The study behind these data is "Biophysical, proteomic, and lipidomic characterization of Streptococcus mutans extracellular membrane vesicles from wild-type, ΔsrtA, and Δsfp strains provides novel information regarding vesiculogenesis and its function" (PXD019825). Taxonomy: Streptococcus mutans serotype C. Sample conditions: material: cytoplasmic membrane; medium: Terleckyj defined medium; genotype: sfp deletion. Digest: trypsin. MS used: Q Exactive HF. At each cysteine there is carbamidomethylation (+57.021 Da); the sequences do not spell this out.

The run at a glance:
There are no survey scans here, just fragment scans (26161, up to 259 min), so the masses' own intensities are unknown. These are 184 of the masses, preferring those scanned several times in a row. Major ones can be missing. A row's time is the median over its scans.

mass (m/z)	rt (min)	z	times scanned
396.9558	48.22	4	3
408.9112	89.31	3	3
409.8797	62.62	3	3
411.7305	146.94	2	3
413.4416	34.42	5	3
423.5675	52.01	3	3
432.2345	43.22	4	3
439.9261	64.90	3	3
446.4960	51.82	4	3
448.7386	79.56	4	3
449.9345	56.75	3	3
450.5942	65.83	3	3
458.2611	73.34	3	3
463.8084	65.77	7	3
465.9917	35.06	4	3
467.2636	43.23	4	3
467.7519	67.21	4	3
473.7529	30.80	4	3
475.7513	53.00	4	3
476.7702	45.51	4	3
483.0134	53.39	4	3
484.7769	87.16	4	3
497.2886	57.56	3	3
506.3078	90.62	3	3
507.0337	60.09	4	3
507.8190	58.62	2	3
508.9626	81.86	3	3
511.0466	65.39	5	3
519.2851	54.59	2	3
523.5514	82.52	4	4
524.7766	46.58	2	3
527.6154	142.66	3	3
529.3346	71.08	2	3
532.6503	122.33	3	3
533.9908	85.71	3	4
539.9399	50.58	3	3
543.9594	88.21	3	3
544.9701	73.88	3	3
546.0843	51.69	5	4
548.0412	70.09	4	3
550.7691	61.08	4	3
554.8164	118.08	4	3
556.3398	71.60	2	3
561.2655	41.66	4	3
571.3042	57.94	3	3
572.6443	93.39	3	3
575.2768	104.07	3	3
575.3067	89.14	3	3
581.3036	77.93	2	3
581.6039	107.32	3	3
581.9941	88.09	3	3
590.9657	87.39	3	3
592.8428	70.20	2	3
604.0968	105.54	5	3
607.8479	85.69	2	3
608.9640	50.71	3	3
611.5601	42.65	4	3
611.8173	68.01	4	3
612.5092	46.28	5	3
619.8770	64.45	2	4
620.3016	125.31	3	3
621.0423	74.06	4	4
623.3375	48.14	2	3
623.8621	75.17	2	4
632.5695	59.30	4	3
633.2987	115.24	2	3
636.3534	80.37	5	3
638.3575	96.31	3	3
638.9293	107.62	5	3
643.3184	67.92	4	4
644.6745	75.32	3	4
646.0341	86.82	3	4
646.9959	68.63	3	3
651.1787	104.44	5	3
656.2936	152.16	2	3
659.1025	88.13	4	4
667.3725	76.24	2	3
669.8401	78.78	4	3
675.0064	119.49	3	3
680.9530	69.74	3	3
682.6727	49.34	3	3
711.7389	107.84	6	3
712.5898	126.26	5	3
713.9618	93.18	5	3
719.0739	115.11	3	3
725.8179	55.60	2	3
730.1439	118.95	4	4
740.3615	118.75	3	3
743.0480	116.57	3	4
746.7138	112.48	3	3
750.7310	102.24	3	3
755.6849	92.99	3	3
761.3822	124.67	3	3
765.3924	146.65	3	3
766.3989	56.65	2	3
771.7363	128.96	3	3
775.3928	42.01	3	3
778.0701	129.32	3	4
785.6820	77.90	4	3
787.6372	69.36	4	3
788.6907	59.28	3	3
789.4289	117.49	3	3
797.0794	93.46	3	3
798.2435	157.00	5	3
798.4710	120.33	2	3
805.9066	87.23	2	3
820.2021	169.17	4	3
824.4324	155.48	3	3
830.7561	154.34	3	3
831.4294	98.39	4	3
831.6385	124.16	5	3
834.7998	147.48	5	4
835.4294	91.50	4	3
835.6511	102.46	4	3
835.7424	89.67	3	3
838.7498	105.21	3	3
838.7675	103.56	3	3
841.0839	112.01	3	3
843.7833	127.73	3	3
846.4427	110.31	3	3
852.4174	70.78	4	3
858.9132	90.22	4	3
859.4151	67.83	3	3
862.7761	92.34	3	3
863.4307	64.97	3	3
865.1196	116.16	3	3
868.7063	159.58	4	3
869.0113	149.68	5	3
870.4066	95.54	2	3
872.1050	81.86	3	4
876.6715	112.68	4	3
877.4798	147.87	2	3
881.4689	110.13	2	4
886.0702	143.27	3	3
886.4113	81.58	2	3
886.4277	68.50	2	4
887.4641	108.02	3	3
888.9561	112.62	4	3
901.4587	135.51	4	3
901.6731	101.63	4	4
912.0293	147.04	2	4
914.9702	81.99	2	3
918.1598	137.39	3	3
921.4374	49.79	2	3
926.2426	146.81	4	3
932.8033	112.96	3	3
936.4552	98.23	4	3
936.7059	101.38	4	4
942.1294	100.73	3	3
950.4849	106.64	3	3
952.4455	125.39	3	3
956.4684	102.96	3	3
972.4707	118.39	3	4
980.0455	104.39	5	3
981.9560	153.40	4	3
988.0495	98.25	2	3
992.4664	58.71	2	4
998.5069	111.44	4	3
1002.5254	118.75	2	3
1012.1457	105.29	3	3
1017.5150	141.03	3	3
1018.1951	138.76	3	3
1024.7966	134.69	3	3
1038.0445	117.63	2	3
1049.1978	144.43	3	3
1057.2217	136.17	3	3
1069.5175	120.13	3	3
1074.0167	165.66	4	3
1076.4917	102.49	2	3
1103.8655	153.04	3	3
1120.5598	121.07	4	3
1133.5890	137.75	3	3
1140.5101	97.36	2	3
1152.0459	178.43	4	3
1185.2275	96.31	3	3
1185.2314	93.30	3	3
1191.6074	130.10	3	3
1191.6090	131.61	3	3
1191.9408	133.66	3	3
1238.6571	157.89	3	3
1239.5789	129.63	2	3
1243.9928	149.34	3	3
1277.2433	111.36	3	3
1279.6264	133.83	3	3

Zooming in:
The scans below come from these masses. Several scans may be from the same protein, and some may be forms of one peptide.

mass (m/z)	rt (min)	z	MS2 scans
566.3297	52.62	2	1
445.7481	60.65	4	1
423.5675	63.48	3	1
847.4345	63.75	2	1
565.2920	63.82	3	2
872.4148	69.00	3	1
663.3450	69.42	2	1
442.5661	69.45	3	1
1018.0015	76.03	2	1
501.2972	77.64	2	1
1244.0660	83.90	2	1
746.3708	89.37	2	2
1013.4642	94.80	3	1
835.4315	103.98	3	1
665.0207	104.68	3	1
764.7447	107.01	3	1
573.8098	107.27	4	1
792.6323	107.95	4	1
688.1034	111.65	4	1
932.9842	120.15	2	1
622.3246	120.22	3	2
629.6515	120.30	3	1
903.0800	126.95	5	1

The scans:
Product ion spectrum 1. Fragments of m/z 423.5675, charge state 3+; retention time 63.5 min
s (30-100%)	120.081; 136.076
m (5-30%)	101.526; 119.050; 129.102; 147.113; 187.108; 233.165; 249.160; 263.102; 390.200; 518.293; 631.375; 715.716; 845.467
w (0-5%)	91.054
What each peak is: 136.076 -> imm Y, 120.081 -> imm F, 129.102 -> y1-H2O+, 249.160 -> a2+, 518.293 -> y4+, 263.102 -> internal FD, 845.467 -> y7+, 390.200 -> y3+, 631.375 -> y5+, 147.113 -> y1+
Peptide matches:
1. YLFDVLKNEK | almost certain
From: Cof-type HAD-IIB family hydrolase (IGS65_005840, A0AAX1K0D3)

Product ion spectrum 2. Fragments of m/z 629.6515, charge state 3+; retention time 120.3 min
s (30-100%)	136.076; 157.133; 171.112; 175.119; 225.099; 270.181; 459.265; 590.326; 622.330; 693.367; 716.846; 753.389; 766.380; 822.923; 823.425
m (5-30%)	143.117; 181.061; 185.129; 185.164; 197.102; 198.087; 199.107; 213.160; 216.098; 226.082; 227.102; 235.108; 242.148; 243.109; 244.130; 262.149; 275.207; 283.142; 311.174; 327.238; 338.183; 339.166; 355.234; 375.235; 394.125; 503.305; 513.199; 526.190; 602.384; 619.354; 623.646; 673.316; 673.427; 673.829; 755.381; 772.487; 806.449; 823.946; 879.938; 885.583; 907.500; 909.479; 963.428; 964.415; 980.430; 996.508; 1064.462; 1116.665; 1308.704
What each peak is: 136.076 -> imm Y, 693.367 -> y6+, 766.380 -> y14++, 716.846 -> y13++, 157.133 -> internal IA-CO, 622.330 -> y5+, 823.425 -> y15++ M+1, 175.119 -> y1+, 225.099 -> b2-H2O+, 822.923 -> y15++, 459.265 -> y4+, 171.112 -> internal VA, 185.129 -> internal IA, 243.109 -> b2+, 907.500 -> y8+, 963.428 -> b9-NH3+, 143.117 -> internal VA-CO, 185.164 -> internal IV-CO, 806.449 -> y7+, 339.166 -> b3-NH3+, 226.082 -> b2-NH3+, 1064.462 -> b10-NH3+, 623.646 -> precursor-H2O+++, 338.183 -> b3-H2O+, 879.938 -> y16++, 213.160 -> internal IV, 244.130 -> internal VSG, 235.108 -> internal AY
Peptide matches:
1. QNIVSGMLDTIAYNVAR with a sodium ion in place of a proton (+21.982 Da) (unlocalised) | highly likely
From: Phenylalanine--tRNA ligase beta subunit (pheT, Q8CWX2)

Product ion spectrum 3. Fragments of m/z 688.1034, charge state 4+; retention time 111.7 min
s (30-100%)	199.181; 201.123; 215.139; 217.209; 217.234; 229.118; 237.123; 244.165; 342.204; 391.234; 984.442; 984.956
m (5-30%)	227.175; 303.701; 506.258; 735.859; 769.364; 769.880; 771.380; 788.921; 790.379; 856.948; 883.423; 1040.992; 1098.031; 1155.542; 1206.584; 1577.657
What each peak is: 342.204 -> internal LLD, 215.139 -> b2+, 391.234 -> y3+, 244.165 -> y2+, 984.442 -> y16++, 1040.992 -> y17++, 883.423 -> y14++, 506.258 -> y4+, 769.364 -> y12++, 790.379 -> y6+
Peptide matches:
1. TLLLDLISDLDHNRPENFHDFPK | highly likely
From: AAA family ATPase (IGS65_001760, A0AAX1K3D5)

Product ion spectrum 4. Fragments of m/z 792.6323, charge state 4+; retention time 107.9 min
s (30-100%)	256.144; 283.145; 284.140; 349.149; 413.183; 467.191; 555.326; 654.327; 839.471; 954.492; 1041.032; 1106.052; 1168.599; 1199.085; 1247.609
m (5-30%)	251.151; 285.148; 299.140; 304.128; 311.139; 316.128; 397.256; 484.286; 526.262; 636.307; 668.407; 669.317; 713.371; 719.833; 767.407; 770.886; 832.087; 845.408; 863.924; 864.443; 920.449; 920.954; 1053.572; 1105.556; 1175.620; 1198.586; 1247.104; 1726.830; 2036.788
What each peak is: 349.149 -> b3+, 1168.599 -> y11+, 839.471 -> y8+, 413.183 -> internal PWE, 954.492 -> y9+, 555.326 -> y5+, 283.145 -> internal FY-CO, 284.140 -> internal PW, 1106.052 -> y19++ M+1, 1247.609 -> y21++ M+1, 1041.032 -> y18++, 654.327 -> internal PWELQ, 1199.085 -> y20++ M+1, 256.144 -> internal PW-CO, 863.924 -> y15++, 484.286 -> y4+, 767.407 -> internal PWELQI, 1105.556 -> y19++, 1247.104 -> y21++, 920.954 -> y16++ M+1, 311.139 -> internal FY, 1053.572 -> y10+, 1198.586 -> y20++, 920.449 -> y16++, 668.407 -> y6+, 1726.830 -> y15+, 316.128 -> internal WE, 770.886 -> y14++, 713.371 -> y13++, 251.151 -> internal HI, 526.262 -> internal PWEL, 397.256 -> y3+
Peptide matches:
1. SNFYYPWELQIWDEKDVDGNIASHIK | almost certain
From: GTP pyrophosphokinase (IGS65_002275, A0AAX1K3H9)

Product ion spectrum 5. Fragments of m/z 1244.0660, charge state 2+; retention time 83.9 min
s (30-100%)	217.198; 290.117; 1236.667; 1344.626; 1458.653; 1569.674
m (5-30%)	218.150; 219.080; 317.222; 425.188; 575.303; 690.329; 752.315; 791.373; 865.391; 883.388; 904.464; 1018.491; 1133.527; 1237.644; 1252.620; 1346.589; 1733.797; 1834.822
What each peak is: 1344.626 -> y12+, 290.117 -> b3+, 1569.674 -> y14-NH3+, 1458.653 -> y13+, 219.080 -> b2+, 1733.797 -> y15+, 1018.491 -> y9+, 791.373 -> y7+, 1834.822 -> y16+, 690.329 -> y6+, 218.150 -> y2+, 575.303 -> y5+, 904.464 -> y8+, 1133.527 -> y10+, 883.388 -> b8-H2O+, 317.222 -> y3+
Peptide matches:
1. SMAYSLTFQNPNDNLTDEEVAK | almost certain
From: Phenylalanine--tRNA ligase beta subunit (pheT, Q8CWX2)

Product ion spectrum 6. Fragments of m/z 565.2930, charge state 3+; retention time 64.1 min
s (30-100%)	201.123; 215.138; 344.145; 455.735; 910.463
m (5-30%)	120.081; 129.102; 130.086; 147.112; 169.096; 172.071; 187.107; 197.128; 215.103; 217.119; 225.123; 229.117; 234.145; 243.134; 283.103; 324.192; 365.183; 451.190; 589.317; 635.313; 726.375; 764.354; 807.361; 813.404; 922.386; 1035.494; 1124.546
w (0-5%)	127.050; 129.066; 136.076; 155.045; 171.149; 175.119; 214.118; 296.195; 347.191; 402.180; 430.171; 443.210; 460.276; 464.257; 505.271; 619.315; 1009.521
What each peak is: 910.463 -> y8+, 215.138 -> a2+, 344.145 -> internal DID, 201.123 -> internal DI-CO, 455.735 -> y8++, 229.117 -> internal DI, 129.102 -> y1-H2O+, 197.128 -> internal VP, 187.107 -> internal VD-CO, 215.103 -> internal VD, 147.112 -> y1+, 243.134 -> b2+, 813.404 -> y7+, 1124.546 -> y10+, 726.375 -> y6+, 130.086 -> y1-NH3+, 635.313 -> internal PSHELA, 225.123 -> b2-H2O+, 324.192 -> b3-H2O+, 589.317 -> y5+, 451.190 -> internal PSHE, 505.271 -> y9++, 460.276 -> y4+, 443.210 -> internal VDID, 1009.521 -> y9+, 347.191 -> y3+, 619.315 -> y11++
Peptide matches:
1. ELVDIDVPSHELAEK | almost certain
From: Phenylalanine--tRNA ligase beta subunit (pheT, Q8CWX2)

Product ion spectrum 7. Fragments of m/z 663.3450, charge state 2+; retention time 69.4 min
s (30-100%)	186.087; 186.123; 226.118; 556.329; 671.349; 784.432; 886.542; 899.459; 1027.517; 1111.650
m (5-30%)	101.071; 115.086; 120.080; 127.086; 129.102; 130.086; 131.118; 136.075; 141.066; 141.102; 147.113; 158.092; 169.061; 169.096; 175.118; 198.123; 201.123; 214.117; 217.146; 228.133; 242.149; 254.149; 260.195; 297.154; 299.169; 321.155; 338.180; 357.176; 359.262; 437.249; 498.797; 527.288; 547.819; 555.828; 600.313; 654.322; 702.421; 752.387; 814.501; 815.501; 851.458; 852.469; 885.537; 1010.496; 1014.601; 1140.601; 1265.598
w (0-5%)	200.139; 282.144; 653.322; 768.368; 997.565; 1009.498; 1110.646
What each peak is: 899.459 -> y7+, 186.087 -> b2+, 671.349 -> y5+, 1027.517 -> y8+, 784.432 -> y6+, 600.313 -> y4+, 299.169 -> b3+, 175.118 -> y1+, 169.061 -> b2-NH3+, 1010.496 -> y8-NH3+, 1140.601 -> y9+, 338.180 -> y2+, 357.176 -> internal LQD, 242.149 -> internal LQ, 437.249 -> y3+, 321.155 -> y2-NH3+, 136.075 -> imm Y, 158.092 -> a2+, 101.071 -> imm Q, 228.133 -> internal NL, 654.322 -> y5-NH3+, 282.144 -> b3-NH3+, 200.139 -> internal NL-CO, 1009.498 -> y8-H2O+
Peptide matches:
1. ANLQDIAYVYR | almost certain
From: GTP pyrophosphokinase (IGS65_002275, A0AAX1K3H9)
Further peaks fit a co-eluting peptide: NVPQALENVVIK, charge 2, m/z 662.38; its peaks: 147.113 -> y1+, 214.117 -> b2+, 260.195 -> y2+, 359.262 -> y3+, 752.387 -> b7+, 814.501 -> y7+, 885.537 -> y8+, 1110.646 -> y10+

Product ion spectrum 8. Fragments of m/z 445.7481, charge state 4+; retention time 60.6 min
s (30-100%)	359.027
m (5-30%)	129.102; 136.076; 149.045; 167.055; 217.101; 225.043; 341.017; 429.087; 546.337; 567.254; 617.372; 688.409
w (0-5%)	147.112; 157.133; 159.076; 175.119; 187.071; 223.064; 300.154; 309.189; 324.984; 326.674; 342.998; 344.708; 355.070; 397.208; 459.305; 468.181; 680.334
What each peak is: 688.409 -> y7+, 617.372 -> y6+, 567.254 -> b5+, 546.337 -> y5+, 680.334 -> b6+, 175.119 -> y1+, 344.708 -> y7++, 459.305 -> y4+, 397.208 -> b7++, 309.189 -> y6++
Peptide matches:
1. VSHQDILDAIAASGVKR | almost certain
From: Phenylalanine--tRNA ligase beta subunit (pheT, Q8CWX2)

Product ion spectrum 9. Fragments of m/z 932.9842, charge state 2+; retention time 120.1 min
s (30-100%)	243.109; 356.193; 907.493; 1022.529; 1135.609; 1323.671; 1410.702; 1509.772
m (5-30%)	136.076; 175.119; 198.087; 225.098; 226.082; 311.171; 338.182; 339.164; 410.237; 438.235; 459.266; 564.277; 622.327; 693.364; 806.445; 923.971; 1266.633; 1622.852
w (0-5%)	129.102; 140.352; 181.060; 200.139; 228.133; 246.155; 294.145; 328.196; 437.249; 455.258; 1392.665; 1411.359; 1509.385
Compared with scan 2, this peptide measures about 21.98 Da lighter. Recurring here: that scan's b2+, y1+, y4+, y5+, y6+, y7+ and y8+.
What each peak is: 1410.702 -> y13+, 1509.772 -> y14+, 1323.671 -> y12+, 243.109 -> b2+, 907.493 -> y8+, 1022.529 -> y9+, 1135.609 -> y10+, 356.193 -> b3+, 339.164 -> b3-NH3+, 225.098 -> b2-H2O+, 693.364 -> y6+, 338.182 -> b3-H2O+, 226.082 -> b2-NH3+, 1266.633 -> y11+, 923.971 -> precursor-H2O++, 438.235 -> b4-NH3+, 1622.852 -> y15+, 136.076 -> imm Y, 175.119 -> y1+, 806.445 -> y7+, 459.266 -> y4+, 622.327 -> y5+, 328.196 -> a3+, 200.139 -> internal NI-CO, 228.133 -> internal NI, 455.258 -> b4+, 246.155 -> y2+, 437.249 -> b4-H2O+
Peptide matches:
1. QNIVSGMLDTIAYNVAR | almost certain
From: Phenylalanine--tRNA ligase beta subunit (pheT, Q8CWX2)

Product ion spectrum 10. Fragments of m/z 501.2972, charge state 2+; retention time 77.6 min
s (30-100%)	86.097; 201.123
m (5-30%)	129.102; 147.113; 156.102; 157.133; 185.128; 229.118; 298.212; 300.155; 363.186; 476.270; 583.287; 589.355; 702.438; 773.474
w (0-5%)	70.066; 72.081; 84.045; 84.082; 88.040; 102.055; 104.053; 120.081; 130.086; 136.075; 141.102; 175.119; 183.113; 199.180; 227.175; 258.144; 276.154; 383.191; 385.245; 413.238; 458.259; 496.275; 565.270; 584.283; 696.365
What each peak is: 201.123 -> a2+, 86.097 -> imm L/I, 773.474 -> y7+, 229.118 -> b2+, 363.186 -> y3+, 476.270 -> y4+, 589.355 -> y5+, 298.212 -> internal IAL, 702.438 -> y6+, 300.155 -> b3+, 185.128 -> internal IA, 129.102 -> y1-H2O+, 147.113 -> y1+, 157.133 -> internal IA-CO, 227.175 -> internal LL, 276.154 -> y2+, 84.045 -> imm E-H2O, 84.082 -> imm K-NH3, 88.040 -> a1+, 199.180 -> internal LL-CO, 258.144 -> y2-H2O+, 130.086 -> y1-NH3+, 102.055 -> imm E, 385.245 -> a4+, 413.238 -> b4+, 458.259 -> y4-H2O+
Peptide matches:
1. DIALLLSEK | almost certain
From: Phenylalanine--tRNA ligase beta subunit (pheT, Q8CWX2)

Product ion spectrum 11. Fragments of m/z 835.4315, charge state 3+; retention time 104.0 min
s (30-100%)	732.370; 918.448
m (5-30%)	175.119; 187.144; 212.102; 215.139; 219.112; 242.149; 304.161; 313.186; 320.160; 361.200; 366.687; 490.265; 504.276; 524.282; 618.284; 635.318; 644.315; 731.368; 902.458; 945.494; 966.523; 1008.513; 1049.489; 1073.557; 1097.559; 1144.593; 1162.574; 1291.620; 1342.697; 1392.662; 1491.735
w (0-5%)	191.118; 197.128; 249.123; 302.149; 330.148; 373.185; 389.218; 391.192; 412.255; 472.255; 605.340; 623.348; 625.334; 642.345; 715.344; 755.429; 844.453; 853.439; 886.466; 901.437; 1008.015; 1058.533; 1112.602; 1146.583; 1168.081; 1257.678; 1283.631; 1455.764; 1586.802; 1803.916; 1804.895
What each peak is: 732.370 -> y6+, 918.448 -> y7+, 1049.489 -> y8+, 242.149 -> b3+, 1392.662 -> y11+, 175.119 -> y1+, 304.161 -> y2+, 1162.574 -> y9+, 1491.735 -> y12+, 313.186 -> internal PSK, 212.102 -> internal PN, 635.318 -> y5+, 504.276 -> y4+, 1291.620 -> y10+, 902.458 -> y15++, 1342.697 -> b13+, 1008.513 -> y17++ M+1, 366.687 -> y6++, 320.160 -> internal AFT, 490.265 -> b5+, 524.282 -> internal PNPSK, 219.112 -> internal AF, 715.344 -> y6-NH3+, 302.149 -> internal AFT-H2O, 1008.015 -> y17++, 1803.916 -> y15+, 191.118 -> internal AF-CO, 249.123 -> internal FT, 1058.533 -> y18++, 472.255 -> b5-H2O+, 642.345 -> internal PSKVTE, 389.218 -> b4+, 330.148 -> internal PMT, 412.255 -> internal PSKV, 623.348 -> internal PNPSKV, 1112.602 -> b11+
Peptide matches:
1. AVAFTPNPSKVTELMWPMTVER | almost certain
From: a variant or close relative of Phenylalanine--tRNA ligase beta subunit (pheT, Q8CWX2)

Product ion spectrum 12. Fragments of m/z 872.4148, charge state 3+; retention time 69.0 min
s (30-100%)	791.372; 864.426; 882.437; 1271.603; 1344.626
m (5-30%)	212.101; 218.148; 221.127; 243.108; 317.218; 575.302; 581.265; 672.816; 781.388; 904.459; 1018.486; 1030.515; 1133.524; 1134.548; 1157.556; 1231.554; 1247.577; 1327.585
Compared with scan 5, this peptide measures about 128.11 Da heavier. The peaks in common include scan 5's y2+, y3+, y5+, y7+, y8+, y9+, y10+ and y12+.
What each peak is: 1344.626 -> y12+, 791.372 -> y7+, 882.437 -> b8+, 864.426 -> b8-H2O+, 1271.603 -> b11+, 672.816 -> y12++, 1157.556 -> b10+, 781.388 -> b7+, 1327.585 -> y12-NH3+, 218.148 -> y2+, 1133.524 -> y10+, 581.265 -> b5+, 1018.486 -> y9+, 243.108 -> internal QN, 317.218 -> y3+, 1247.577 -> y11+, 904.459 -> y8+, 575.302 -> y5+, 212.101 -> internal NP
Peptide matches:
1. KSMAYSLTFQNPNDNLTDEEVAK | almost certain
From: Phenylalanine--tRNA ligase beta subunit (pheT, Q8CWX2)

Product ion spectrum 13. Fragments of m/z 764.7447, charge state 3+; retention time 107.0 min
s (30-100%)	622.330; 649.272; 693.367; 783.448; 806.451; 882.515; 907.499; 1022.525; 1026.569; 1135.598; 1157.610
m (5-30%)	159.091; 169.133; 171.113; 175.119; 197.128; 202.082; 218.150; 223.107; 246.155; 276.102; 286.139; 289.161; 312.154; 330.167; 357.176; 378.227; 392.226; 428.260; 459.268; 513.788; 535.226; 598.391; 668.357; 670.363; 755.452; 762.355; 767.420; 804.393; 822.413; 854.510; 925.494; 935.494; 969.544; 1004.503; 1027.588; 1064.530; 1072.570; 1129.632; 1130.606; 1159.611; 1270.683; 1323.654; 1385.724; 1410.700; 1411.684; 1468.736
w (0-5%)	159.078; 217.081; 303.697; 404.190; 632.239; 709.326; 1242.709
Compared with scan 9, the neutral mass is about 427.26 Da heavier. Shared peaks include that scan's y4+, y5+, y6+, y7+, y8+, y9+, y10+ and y13+. Shifted by that mass: that scan's b2+ to 670.363 (b6+ here), b3+ to 783.448 (b7+ here), b4+ to 882.515 (b8+ here).
What each peak is: 693.367 -> y6+, 1022.525 -> y9+, 1026.569 -> b10+, 622.330 -> y5+, 1135.598 -> y10+, 907.499 -> y8+, 806.451 -> y7+, 1157.610 -> b11+, 882.515 -> b8+, 783.448 -> b7+, 670.363 -> b6+, 175.119 -> y1+, 1410.700 -> y13+, 969.544 -> b9+, 459.268 -> y4+, 755.452 -> a7+, 1385.724 -> b13+, 513.788 -> b10++, 276.102 -> internal SGM, 1270.683 -> b12+, 392.226 -> b7++, 312.154 -> internal LDT-H2O, 330.167 -> internal LDT, 246.155 -> y2+, 428.260 -> b4+, 171.113 -> internal VA, 159.078 -> b2+, 217.081 -> internal DT
Peptide matches:
1. SALRQNIVSGMLDTIAYNVAR | almost certain
From: Phenylalanine--tRNA ligase beta subunit (pheT, Q8CWX2)
Further peaks fit a co-eluting peptide: AANDHLSILEAWSYNDTPYLHDDGDNMINMDNR, charge 5, m/z 764.94; its peaks: 289.161 -> y2+, 404.190 -> y3+, 535.226 -> y4+, 649.272 -> y5+, 709.326 -> b7+, 762.355 -> y6+, 822.413 -> b8+, 935.494 -> b9+, 1064.530 -> b10+

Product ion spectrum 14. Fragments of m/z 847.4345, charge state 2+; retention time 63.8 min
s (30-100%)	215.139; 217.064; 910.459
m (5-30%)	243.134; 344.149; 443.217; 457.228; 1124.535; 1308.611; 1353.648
What each peak is: 910.459 -> y8+, 215.139 -> a2+, 243.134 -> b2+, 443.217 -> internal VDID, 457.228 -> b4+
Peptide matches:
1. ELVDIDVPSHELAEK | about even
From: Phenylalanine--tRNA ligase beta subunit (pheT, Q8CWX2), if the peptide is right

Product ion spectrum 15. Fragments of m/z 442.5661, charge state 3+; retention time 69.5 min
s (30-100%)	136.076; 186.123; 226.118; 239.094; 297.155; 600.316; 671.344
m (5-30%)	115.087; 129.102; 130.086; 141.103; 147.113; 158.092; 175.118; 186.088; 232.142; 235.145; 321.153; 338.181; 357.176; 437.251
Same neutral mass as scan 7, at another charge and at about the same time. Shared peaks include scan 7's b2+, y1+, y2+, y3+, y4+ and y5+.
What each peak is: 600.316 -> y4+, 136.076 -> imm Y, 671.344 -> y5+, 437.251 -> y3+, 175.118 -> y1+, 338.181 -> y2+, 186.088 -> b2+, 321.153 -> y2-NH3+, 357.176 -> internal LQD, 158.092 -> a2+
Peptide matches:
1. ANLQDIAYVYR | almost certain
From: GTP pyrophosphokinase (IGS65_002275, A0AAX1K3H9)

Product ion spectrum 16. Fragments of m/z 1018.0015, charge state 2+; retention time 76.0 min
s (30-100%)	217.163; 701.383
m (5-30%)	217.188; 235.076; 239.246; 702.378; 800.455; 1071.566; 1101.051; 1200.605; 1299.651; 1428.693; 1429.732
What each peak is: 701.383 -> y7+, 1200.605 -> y12+, 1071.566 -> y11+, 235.076 -> b2+, 800.455 -> y8+
Peptide matches:
1. M[+15.9949]STTGIEVEGVDVPAEGLSK | highly likely
From: Phenylalanine--tRNA ligase beta subunit (pheT, Q8CWX2)

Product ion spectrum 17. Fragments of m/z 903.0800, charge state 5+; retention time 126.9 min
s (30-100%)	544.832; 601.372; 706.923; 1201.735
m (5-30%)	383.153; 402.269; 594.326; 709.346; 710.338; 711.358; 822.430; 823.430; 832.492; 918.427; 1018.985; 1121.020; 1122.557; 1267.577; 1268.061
What each peak is: nothing assigned
Peptide matches: no peptide assigned

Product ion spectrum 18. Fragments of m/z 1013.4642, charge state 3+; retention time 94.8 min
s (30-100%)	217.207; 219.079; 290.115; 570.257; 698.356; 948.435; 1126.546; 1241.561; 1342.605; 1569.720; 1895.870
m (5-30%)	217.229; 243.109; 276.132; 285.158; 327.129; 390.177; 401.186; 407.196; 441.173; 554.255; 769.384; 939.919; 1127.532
Against scan 5, this peptide measures about 551.25 Da heavier. Shared peaks include that scan's b2+ and b3+. Moved by the same mass: that scan's y5+ to 1126.546 (y9+ here), y6+ to 1241.561 (y10+ here), y7+ to 1342.605 (y11+ here), y9+ to 1569.720 (y13+ here), y12+ to 1895.870 (y16+ here).
What each peak is: 219.079 -> b2+, 290.115 -> b3+, 1895.870 -> y16+, 948.435 -> y16++, 570.257 -> y4+, 1342.605 -> y11+, 1241.561 -> y10+, 1126.546 -> y9+, 698.356 -> y5+, 1569.720 -> y13+, 276.132 -> internal FQ, 327.129 -> internal PND, 769.384 -> y6+, 407.196 -> y3+, 243.109 -> internal QN, 441.173 -> internal NPND, 390.177 -> y3-NH3+, 554.255 -> internal PNDNL, 939.919 -> y16-NH3++
Peptide matches:
1. SMAYSLTFQNPNDNLTDEEVAKYMEK | highly likely
From: Phenylalanine--tRNA ligase beta subunit (pheT, Q8CWX2)

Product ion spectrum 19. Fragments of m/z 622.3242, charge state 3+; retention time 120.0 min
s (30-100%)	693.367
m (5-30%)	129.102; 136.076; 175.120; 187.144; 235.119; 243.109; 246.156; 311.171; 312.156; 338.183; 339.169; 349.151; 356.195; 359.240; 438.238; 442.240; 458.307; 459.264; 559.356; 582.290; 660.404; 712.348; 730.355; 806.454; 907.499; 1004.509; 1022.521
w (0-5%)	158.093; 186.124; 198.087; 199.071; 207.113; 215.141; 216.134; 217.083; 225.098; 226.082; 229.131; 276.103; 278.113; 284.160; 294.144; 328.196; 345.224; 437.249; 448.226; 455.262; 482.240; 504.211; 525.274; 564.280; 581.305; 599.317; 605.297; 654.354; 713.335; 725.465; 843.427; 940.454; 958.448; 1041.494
The same neutral mass as scan 9, at another charge and at about the same time. Recurring here: scan 9's b4+, y1+, y2+, y4+, y6+, y7+, y8+ and y9+.
What each peak is: 693.367 -> y6+, 806.454 -> y7+, 175.120 -> y1+, 907.499 -> y8+, 1022.521 -> y9+, 459.264 -> y4+, 136.076 -> imm Y, 730.355 -> b7+, 339.169 -> b3-NH3+, 356.195 -> b3+, 243.109 -> b2+, 187.144 -> internal TI-CO, 349.151 -> internal AYN, 246.156 -> y2+, 438.238 -> b4-NH3+, 1004.509 -> y9-H2O+, 712.348 -> b7-H2O+, 338.183 -> b3-H2O+, 442.240 -> y4-NH3+, 582.290 -> b6-NH3+, 605.297 -> y5-NH3+, 940.454 -> b9-H2O+, 581.305 -> b6-H2O+, 345.224 -> y3+, 713.335 -> b7-NH3+, 1041.494 -> b10-H2O+, 455.262 -> b4+, 958.448 -> b9+, 278.113 -> internal YN, 599.317 -> b6+, 328.196 -> a3+, 276.103 -> internal SGM, 226.082 -> b2-NH3+, 225.098 -> b2-H2O+, 843.427 -> b8+, 199.071 -> internal DT-H2O, 229.131 -> y2-NH3+, 215.141 -> internal TI, 437.249 -> b4-H2O+, 525.274 -> b5-NH3+, 217.083 -> internal DT, 158.093 -> y1-NH3+
Peptide matches:
1. QNIVSGMLDTIAYNVAR | almost certain
From: Phenylalanine--tRNA ligase beta subunit (pheT, Q8CWX2)
Further peaks fit a co-eluting peptide: SKPHVNIGTIGHVDHGKTTLTAAITTVLAR, charge 5, m/z 622.55; its peaks: 216.134 -> b2+, 359.240 -> y3+, 458.307 -> y4+, 559.356 -> y5+, 660.404 -> y6+

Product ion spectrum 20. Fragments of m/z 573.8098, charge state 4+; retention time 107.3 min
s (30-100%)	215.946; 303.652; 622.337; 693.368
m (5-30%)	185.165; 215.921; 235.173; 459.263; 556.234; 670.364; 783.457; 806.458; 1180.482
Same neutral mass as scan 13, in a different charge state and at about the same time. Recurring here: scan 13's b6+, b7+, y4+, y5+, y6+ and y7+.
What each peak is: 693.368 -> y6+, 622.337 -> y5+, 783.457 -> b7+, 670.364 -> b6+, 806.458 -> y7+, 459.263 -> y4+
Peptide matches:
1. SALRQNIVSGMLDTIAYNVAR | highly likely
From: Phenylalanine--tRNA ligase beta subunit (pheT, Q8CWX2)

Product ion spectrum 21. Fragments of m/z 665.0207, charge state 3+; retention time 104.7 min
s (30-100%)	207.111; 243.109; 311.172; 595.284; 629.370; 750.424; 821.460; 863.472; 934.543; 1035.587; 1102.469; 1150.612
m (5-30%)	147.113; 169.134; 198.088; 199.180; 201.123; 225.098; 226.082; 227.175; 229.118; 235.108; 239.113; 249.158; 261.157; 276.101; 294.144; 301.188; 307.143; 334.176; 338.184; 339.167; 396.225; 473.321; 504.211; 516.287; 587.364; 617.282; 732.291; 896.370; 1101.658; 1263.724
Against scan 9, the neutral mass is about 128.09 Da heavier. The peaks in common include that scan's b2+. Moved by the same mass: scan 9's y4+ to 587.364 (y5+ here), y5+ to 750.424 (y6+ here), y6+ to 821.460 (y7+ here), y7+ to 934.543 (y8+ here), y8+ to 1035.587 (y9+ here).
What each peak is: 821.460 -> y7+, 207.111 -> internal AY-CO, 750.424 -> y6+, 1150.612 -> y10+, 1035.587 -> y9+, 934.543 -> y8+, 243.109 -> b2+, 226.082 -> b2-NH3+, 225.098 -> b2-H2O+, 339.167 -> b3-NH3+, 587.364 -> y5+, 235.108 -> internal AY, 147.113 -> y1+, 1263.724 -> y11+, 276.101 -> internal SGM, 201.123 -> internal LD-CO, 473.321 -> y4+, 229.118 -> internal LD, 338.184 -> b3-H2O+
Peptide matches:
1. QNIVSGMLDTIAYNVARK | almost certain
From: Phenylalanine--tRNA ligase beta subunit (pheT, Q8CWX2)
Further peaks fit a co-eluting peptide: THNLEPYFESFINNLR, charge 3, m/z 665.33; its peaks: 239.113 -> b2+, 516.287 -> y4+, 595.284 -> b5+, 629.370 -> y5+, 863.472 -> y7+

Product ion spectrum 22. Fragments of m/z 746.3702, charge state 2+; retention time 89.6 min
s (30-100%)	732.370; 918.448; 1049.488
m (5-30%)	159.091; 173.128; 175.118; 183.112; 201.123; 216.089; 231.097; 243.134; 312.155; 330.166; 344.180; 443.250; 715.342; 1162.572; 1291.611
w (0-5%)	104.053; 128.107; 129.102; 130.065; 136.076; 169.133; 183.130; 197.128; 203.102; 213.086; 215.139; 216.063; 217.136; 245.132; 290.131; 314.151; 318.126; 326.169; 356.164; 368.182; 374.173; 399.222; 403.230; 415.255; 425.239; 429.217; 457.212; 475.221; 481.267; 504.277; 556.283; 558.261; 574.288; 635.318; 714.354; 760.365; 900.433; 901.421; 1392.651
Against scan 11, the neutral mass is about 1012.55 Da lighter. The peaks in common include that scan's y4+, y5+, y6+, y7+, y8+, y9+, y10+ and y11+.
What each peak is: 732.370 -> y6+, 918.448 -> y7+, 1049.488 -> y8+, 312.155 -> b3-H2O+, 183.112 -> b2-H2O+, 344.180 -> internal TEL, 330.166 -> b3+, 1162.572 -> y9+, 175.118 -> y1+, 1291.611 -> y10+, 201.123 -> b2+, 173.128 -> a2+, 231.097 -> internal TE, 159.091 -> imm W, 443.250 -> b4+, 243.134 -> internal EL, 715.342 -> y6-NH3+, 901.421 -> y7-NH3+, 900.433 -> y7-H2O+, 318.126 -> internal MW, 635.318 -> y5+, 475.221 -> internal TELM, 415.255 -> a4+, 215.139 -> internal EL-CO, 326.169 -> internal TEL-H2O, 374.173 -> internal ELM, 504.277 -> y4+, 213.086 -> internal TE-H2O, 425.239 -> b4-H2O+, 714.354 -> y6-H2O+, 556.283 -> b5-H2O+, 203.102 -> internal TE-CO, 104.053 -> imm M, 429.217 -> internal PMTV, 760.365 -> b6+, 403.230 -> y3+, 356.164 -> internal ELM-H2O, 217.136 -> internal LM-CO, 290.131 -> internal MW-CO, 245.132 -> internal LM, 558.261 -> internal PMTVE, 1392.651 -> y11+, 574.288 -> b5+
Peptide matches:
1. VTELMWPMTVER | almost certain
From: a variant or close relative of Phenylalanine--tRNA ligase beta subunit (pheT, Q8CWX2)

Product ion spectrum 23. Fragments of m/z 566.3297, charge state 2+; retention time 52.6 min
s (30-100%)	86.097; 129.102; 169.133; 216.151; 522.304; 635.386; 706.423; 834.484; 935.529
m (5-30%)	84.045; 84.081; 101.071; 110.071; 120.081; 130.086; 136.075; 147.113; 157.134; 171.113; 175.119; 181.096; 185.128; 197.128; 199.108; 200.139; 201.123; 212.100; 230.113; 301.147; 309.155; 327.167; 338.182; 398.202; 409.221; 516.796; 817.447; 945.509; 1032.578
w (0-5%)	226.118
What each peak is: 935.529 -> y8+, 706.423 -> y6+, 834.484 -> y7+, 86.097 -> imm L/I, 635.386 -> y5+, 522.304 -> y4+, 169.133 -> a2+, 516.796 -> y9++, 171.113 -> internal PT-CO, 199.108 -> internal PT, 197.128 -> b2+, 1032.578 -> y9+, 309.155 -> internal PTQ-H2O, 398.202 -> internal PTQA, 136.075 -> imm Y, 409.221 -> y3+, 175.119 -> y1+, 101.071 -> imm Q, 157.134 -> internal AI-CO, 327.167 -> internal PTQ, 181.096 -> internal PT-H2O, 338.182 -> y2+, 185.128 -> internal AI, 230.113 -> internal TQ, 84.045 -> imm Q-NH3
Peptide matches:
1. VPTQAILAYR | almost certain
From: GTP pyrophosphokinase (IGS65_002275, A0AAX1K3H9)

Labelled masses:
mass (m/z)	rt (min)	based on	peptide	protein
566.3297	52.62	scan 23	VPTQAILAYR	GTP pyrophosphokinase (A0AAX1K3H9)
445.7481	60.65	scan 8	VSHQDILDAIAASGVKR	pheT
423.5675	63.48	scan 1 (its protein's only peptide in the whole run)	YLFDVLKNEK	Cof-type HAD-IIB family hydrolase (A0AAX1K0D3) (rests on one peptide)
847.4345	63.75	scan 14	ELVDIDVPSHELAEK (uncertain)	pheT, if the peptide is right
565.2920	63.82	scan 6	ELVDIDVPSHELAEK	pheT
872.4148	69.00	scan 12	KSMAYSLTFQNPNDNLTDEEVAK	pheT
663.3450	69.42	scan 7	ANLQDIAYVYR	GTP pyrophosphokinase (A0AAX1K3H9)
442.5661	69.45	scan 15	ANLQDIAYVYR	GTP pyrophosphokinase (A0AAX1K3H9)
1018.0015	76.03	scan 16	M[+15.9949]STTGIEVEGVDVPAEGLSK	pheT
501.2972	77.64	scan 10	DIALLLSEK	pheT
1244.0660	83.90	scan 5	SMAYSLTFQNPNDNLTDEEVAK	pheT
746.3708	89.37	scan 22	VTELMWPMTVER	a variant or close relative of pheT
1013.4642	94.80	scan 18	SMAYSLTFQNPNDNLTDEEVAKYMEK	pheT
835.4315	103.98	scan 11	AVAFTPNPSKVTELMWPMTVER	a variant or close relative of pheT
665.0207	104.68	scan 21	QNIVSGMLDTIAYNVARK	pheT
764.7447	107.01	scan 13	SALRQNIVSGMLDTIAYNVAR	pheT
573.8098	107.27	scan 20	SALRQNIVSGMLDTIAYNVAR	pheT
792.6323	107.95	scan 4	SNFYYPWELQIWDEKDVDGNIASHIK	GTP pyrophosphokinase (A0AAX1K3H9)
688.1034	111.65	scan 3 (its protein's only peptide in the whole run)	TLLLDLISDLDHNRPENFHDFPK	AAA family ATPase (A0AAX1K3D5) (rests on one peptide)
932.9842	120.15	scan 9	QNIVSGMLDTIAYNVAR	pheT
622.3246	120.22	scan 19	QNIVSGMLDTIAYNVAR	pheT
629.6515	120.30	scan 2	QNIVSGMLDTIAYNVAR with a sodium ion in place of a proton (+21.982 Da) (unlocalised)	pheT
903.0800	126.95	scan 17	unlabelled	-

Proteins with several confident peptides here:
- Scans 2, 5, 6, 8, 9, 10, 11, 12, 13, 16, 18, 19, 20, 21 and 22: 12 peptides of Phenylalanine--tRNA ligase beta subunit (pheT, Q8CWX2) or of its close relatives. Scan 14 may belong here too.
- Scans 4, 7, 15 and 23: 3 peptides of GTP pyrophosphokinase (IGS65_002275, A0AAX1K3H9). These scans cover residues 41-50, 64-74 and 154-179 of its 192 residues.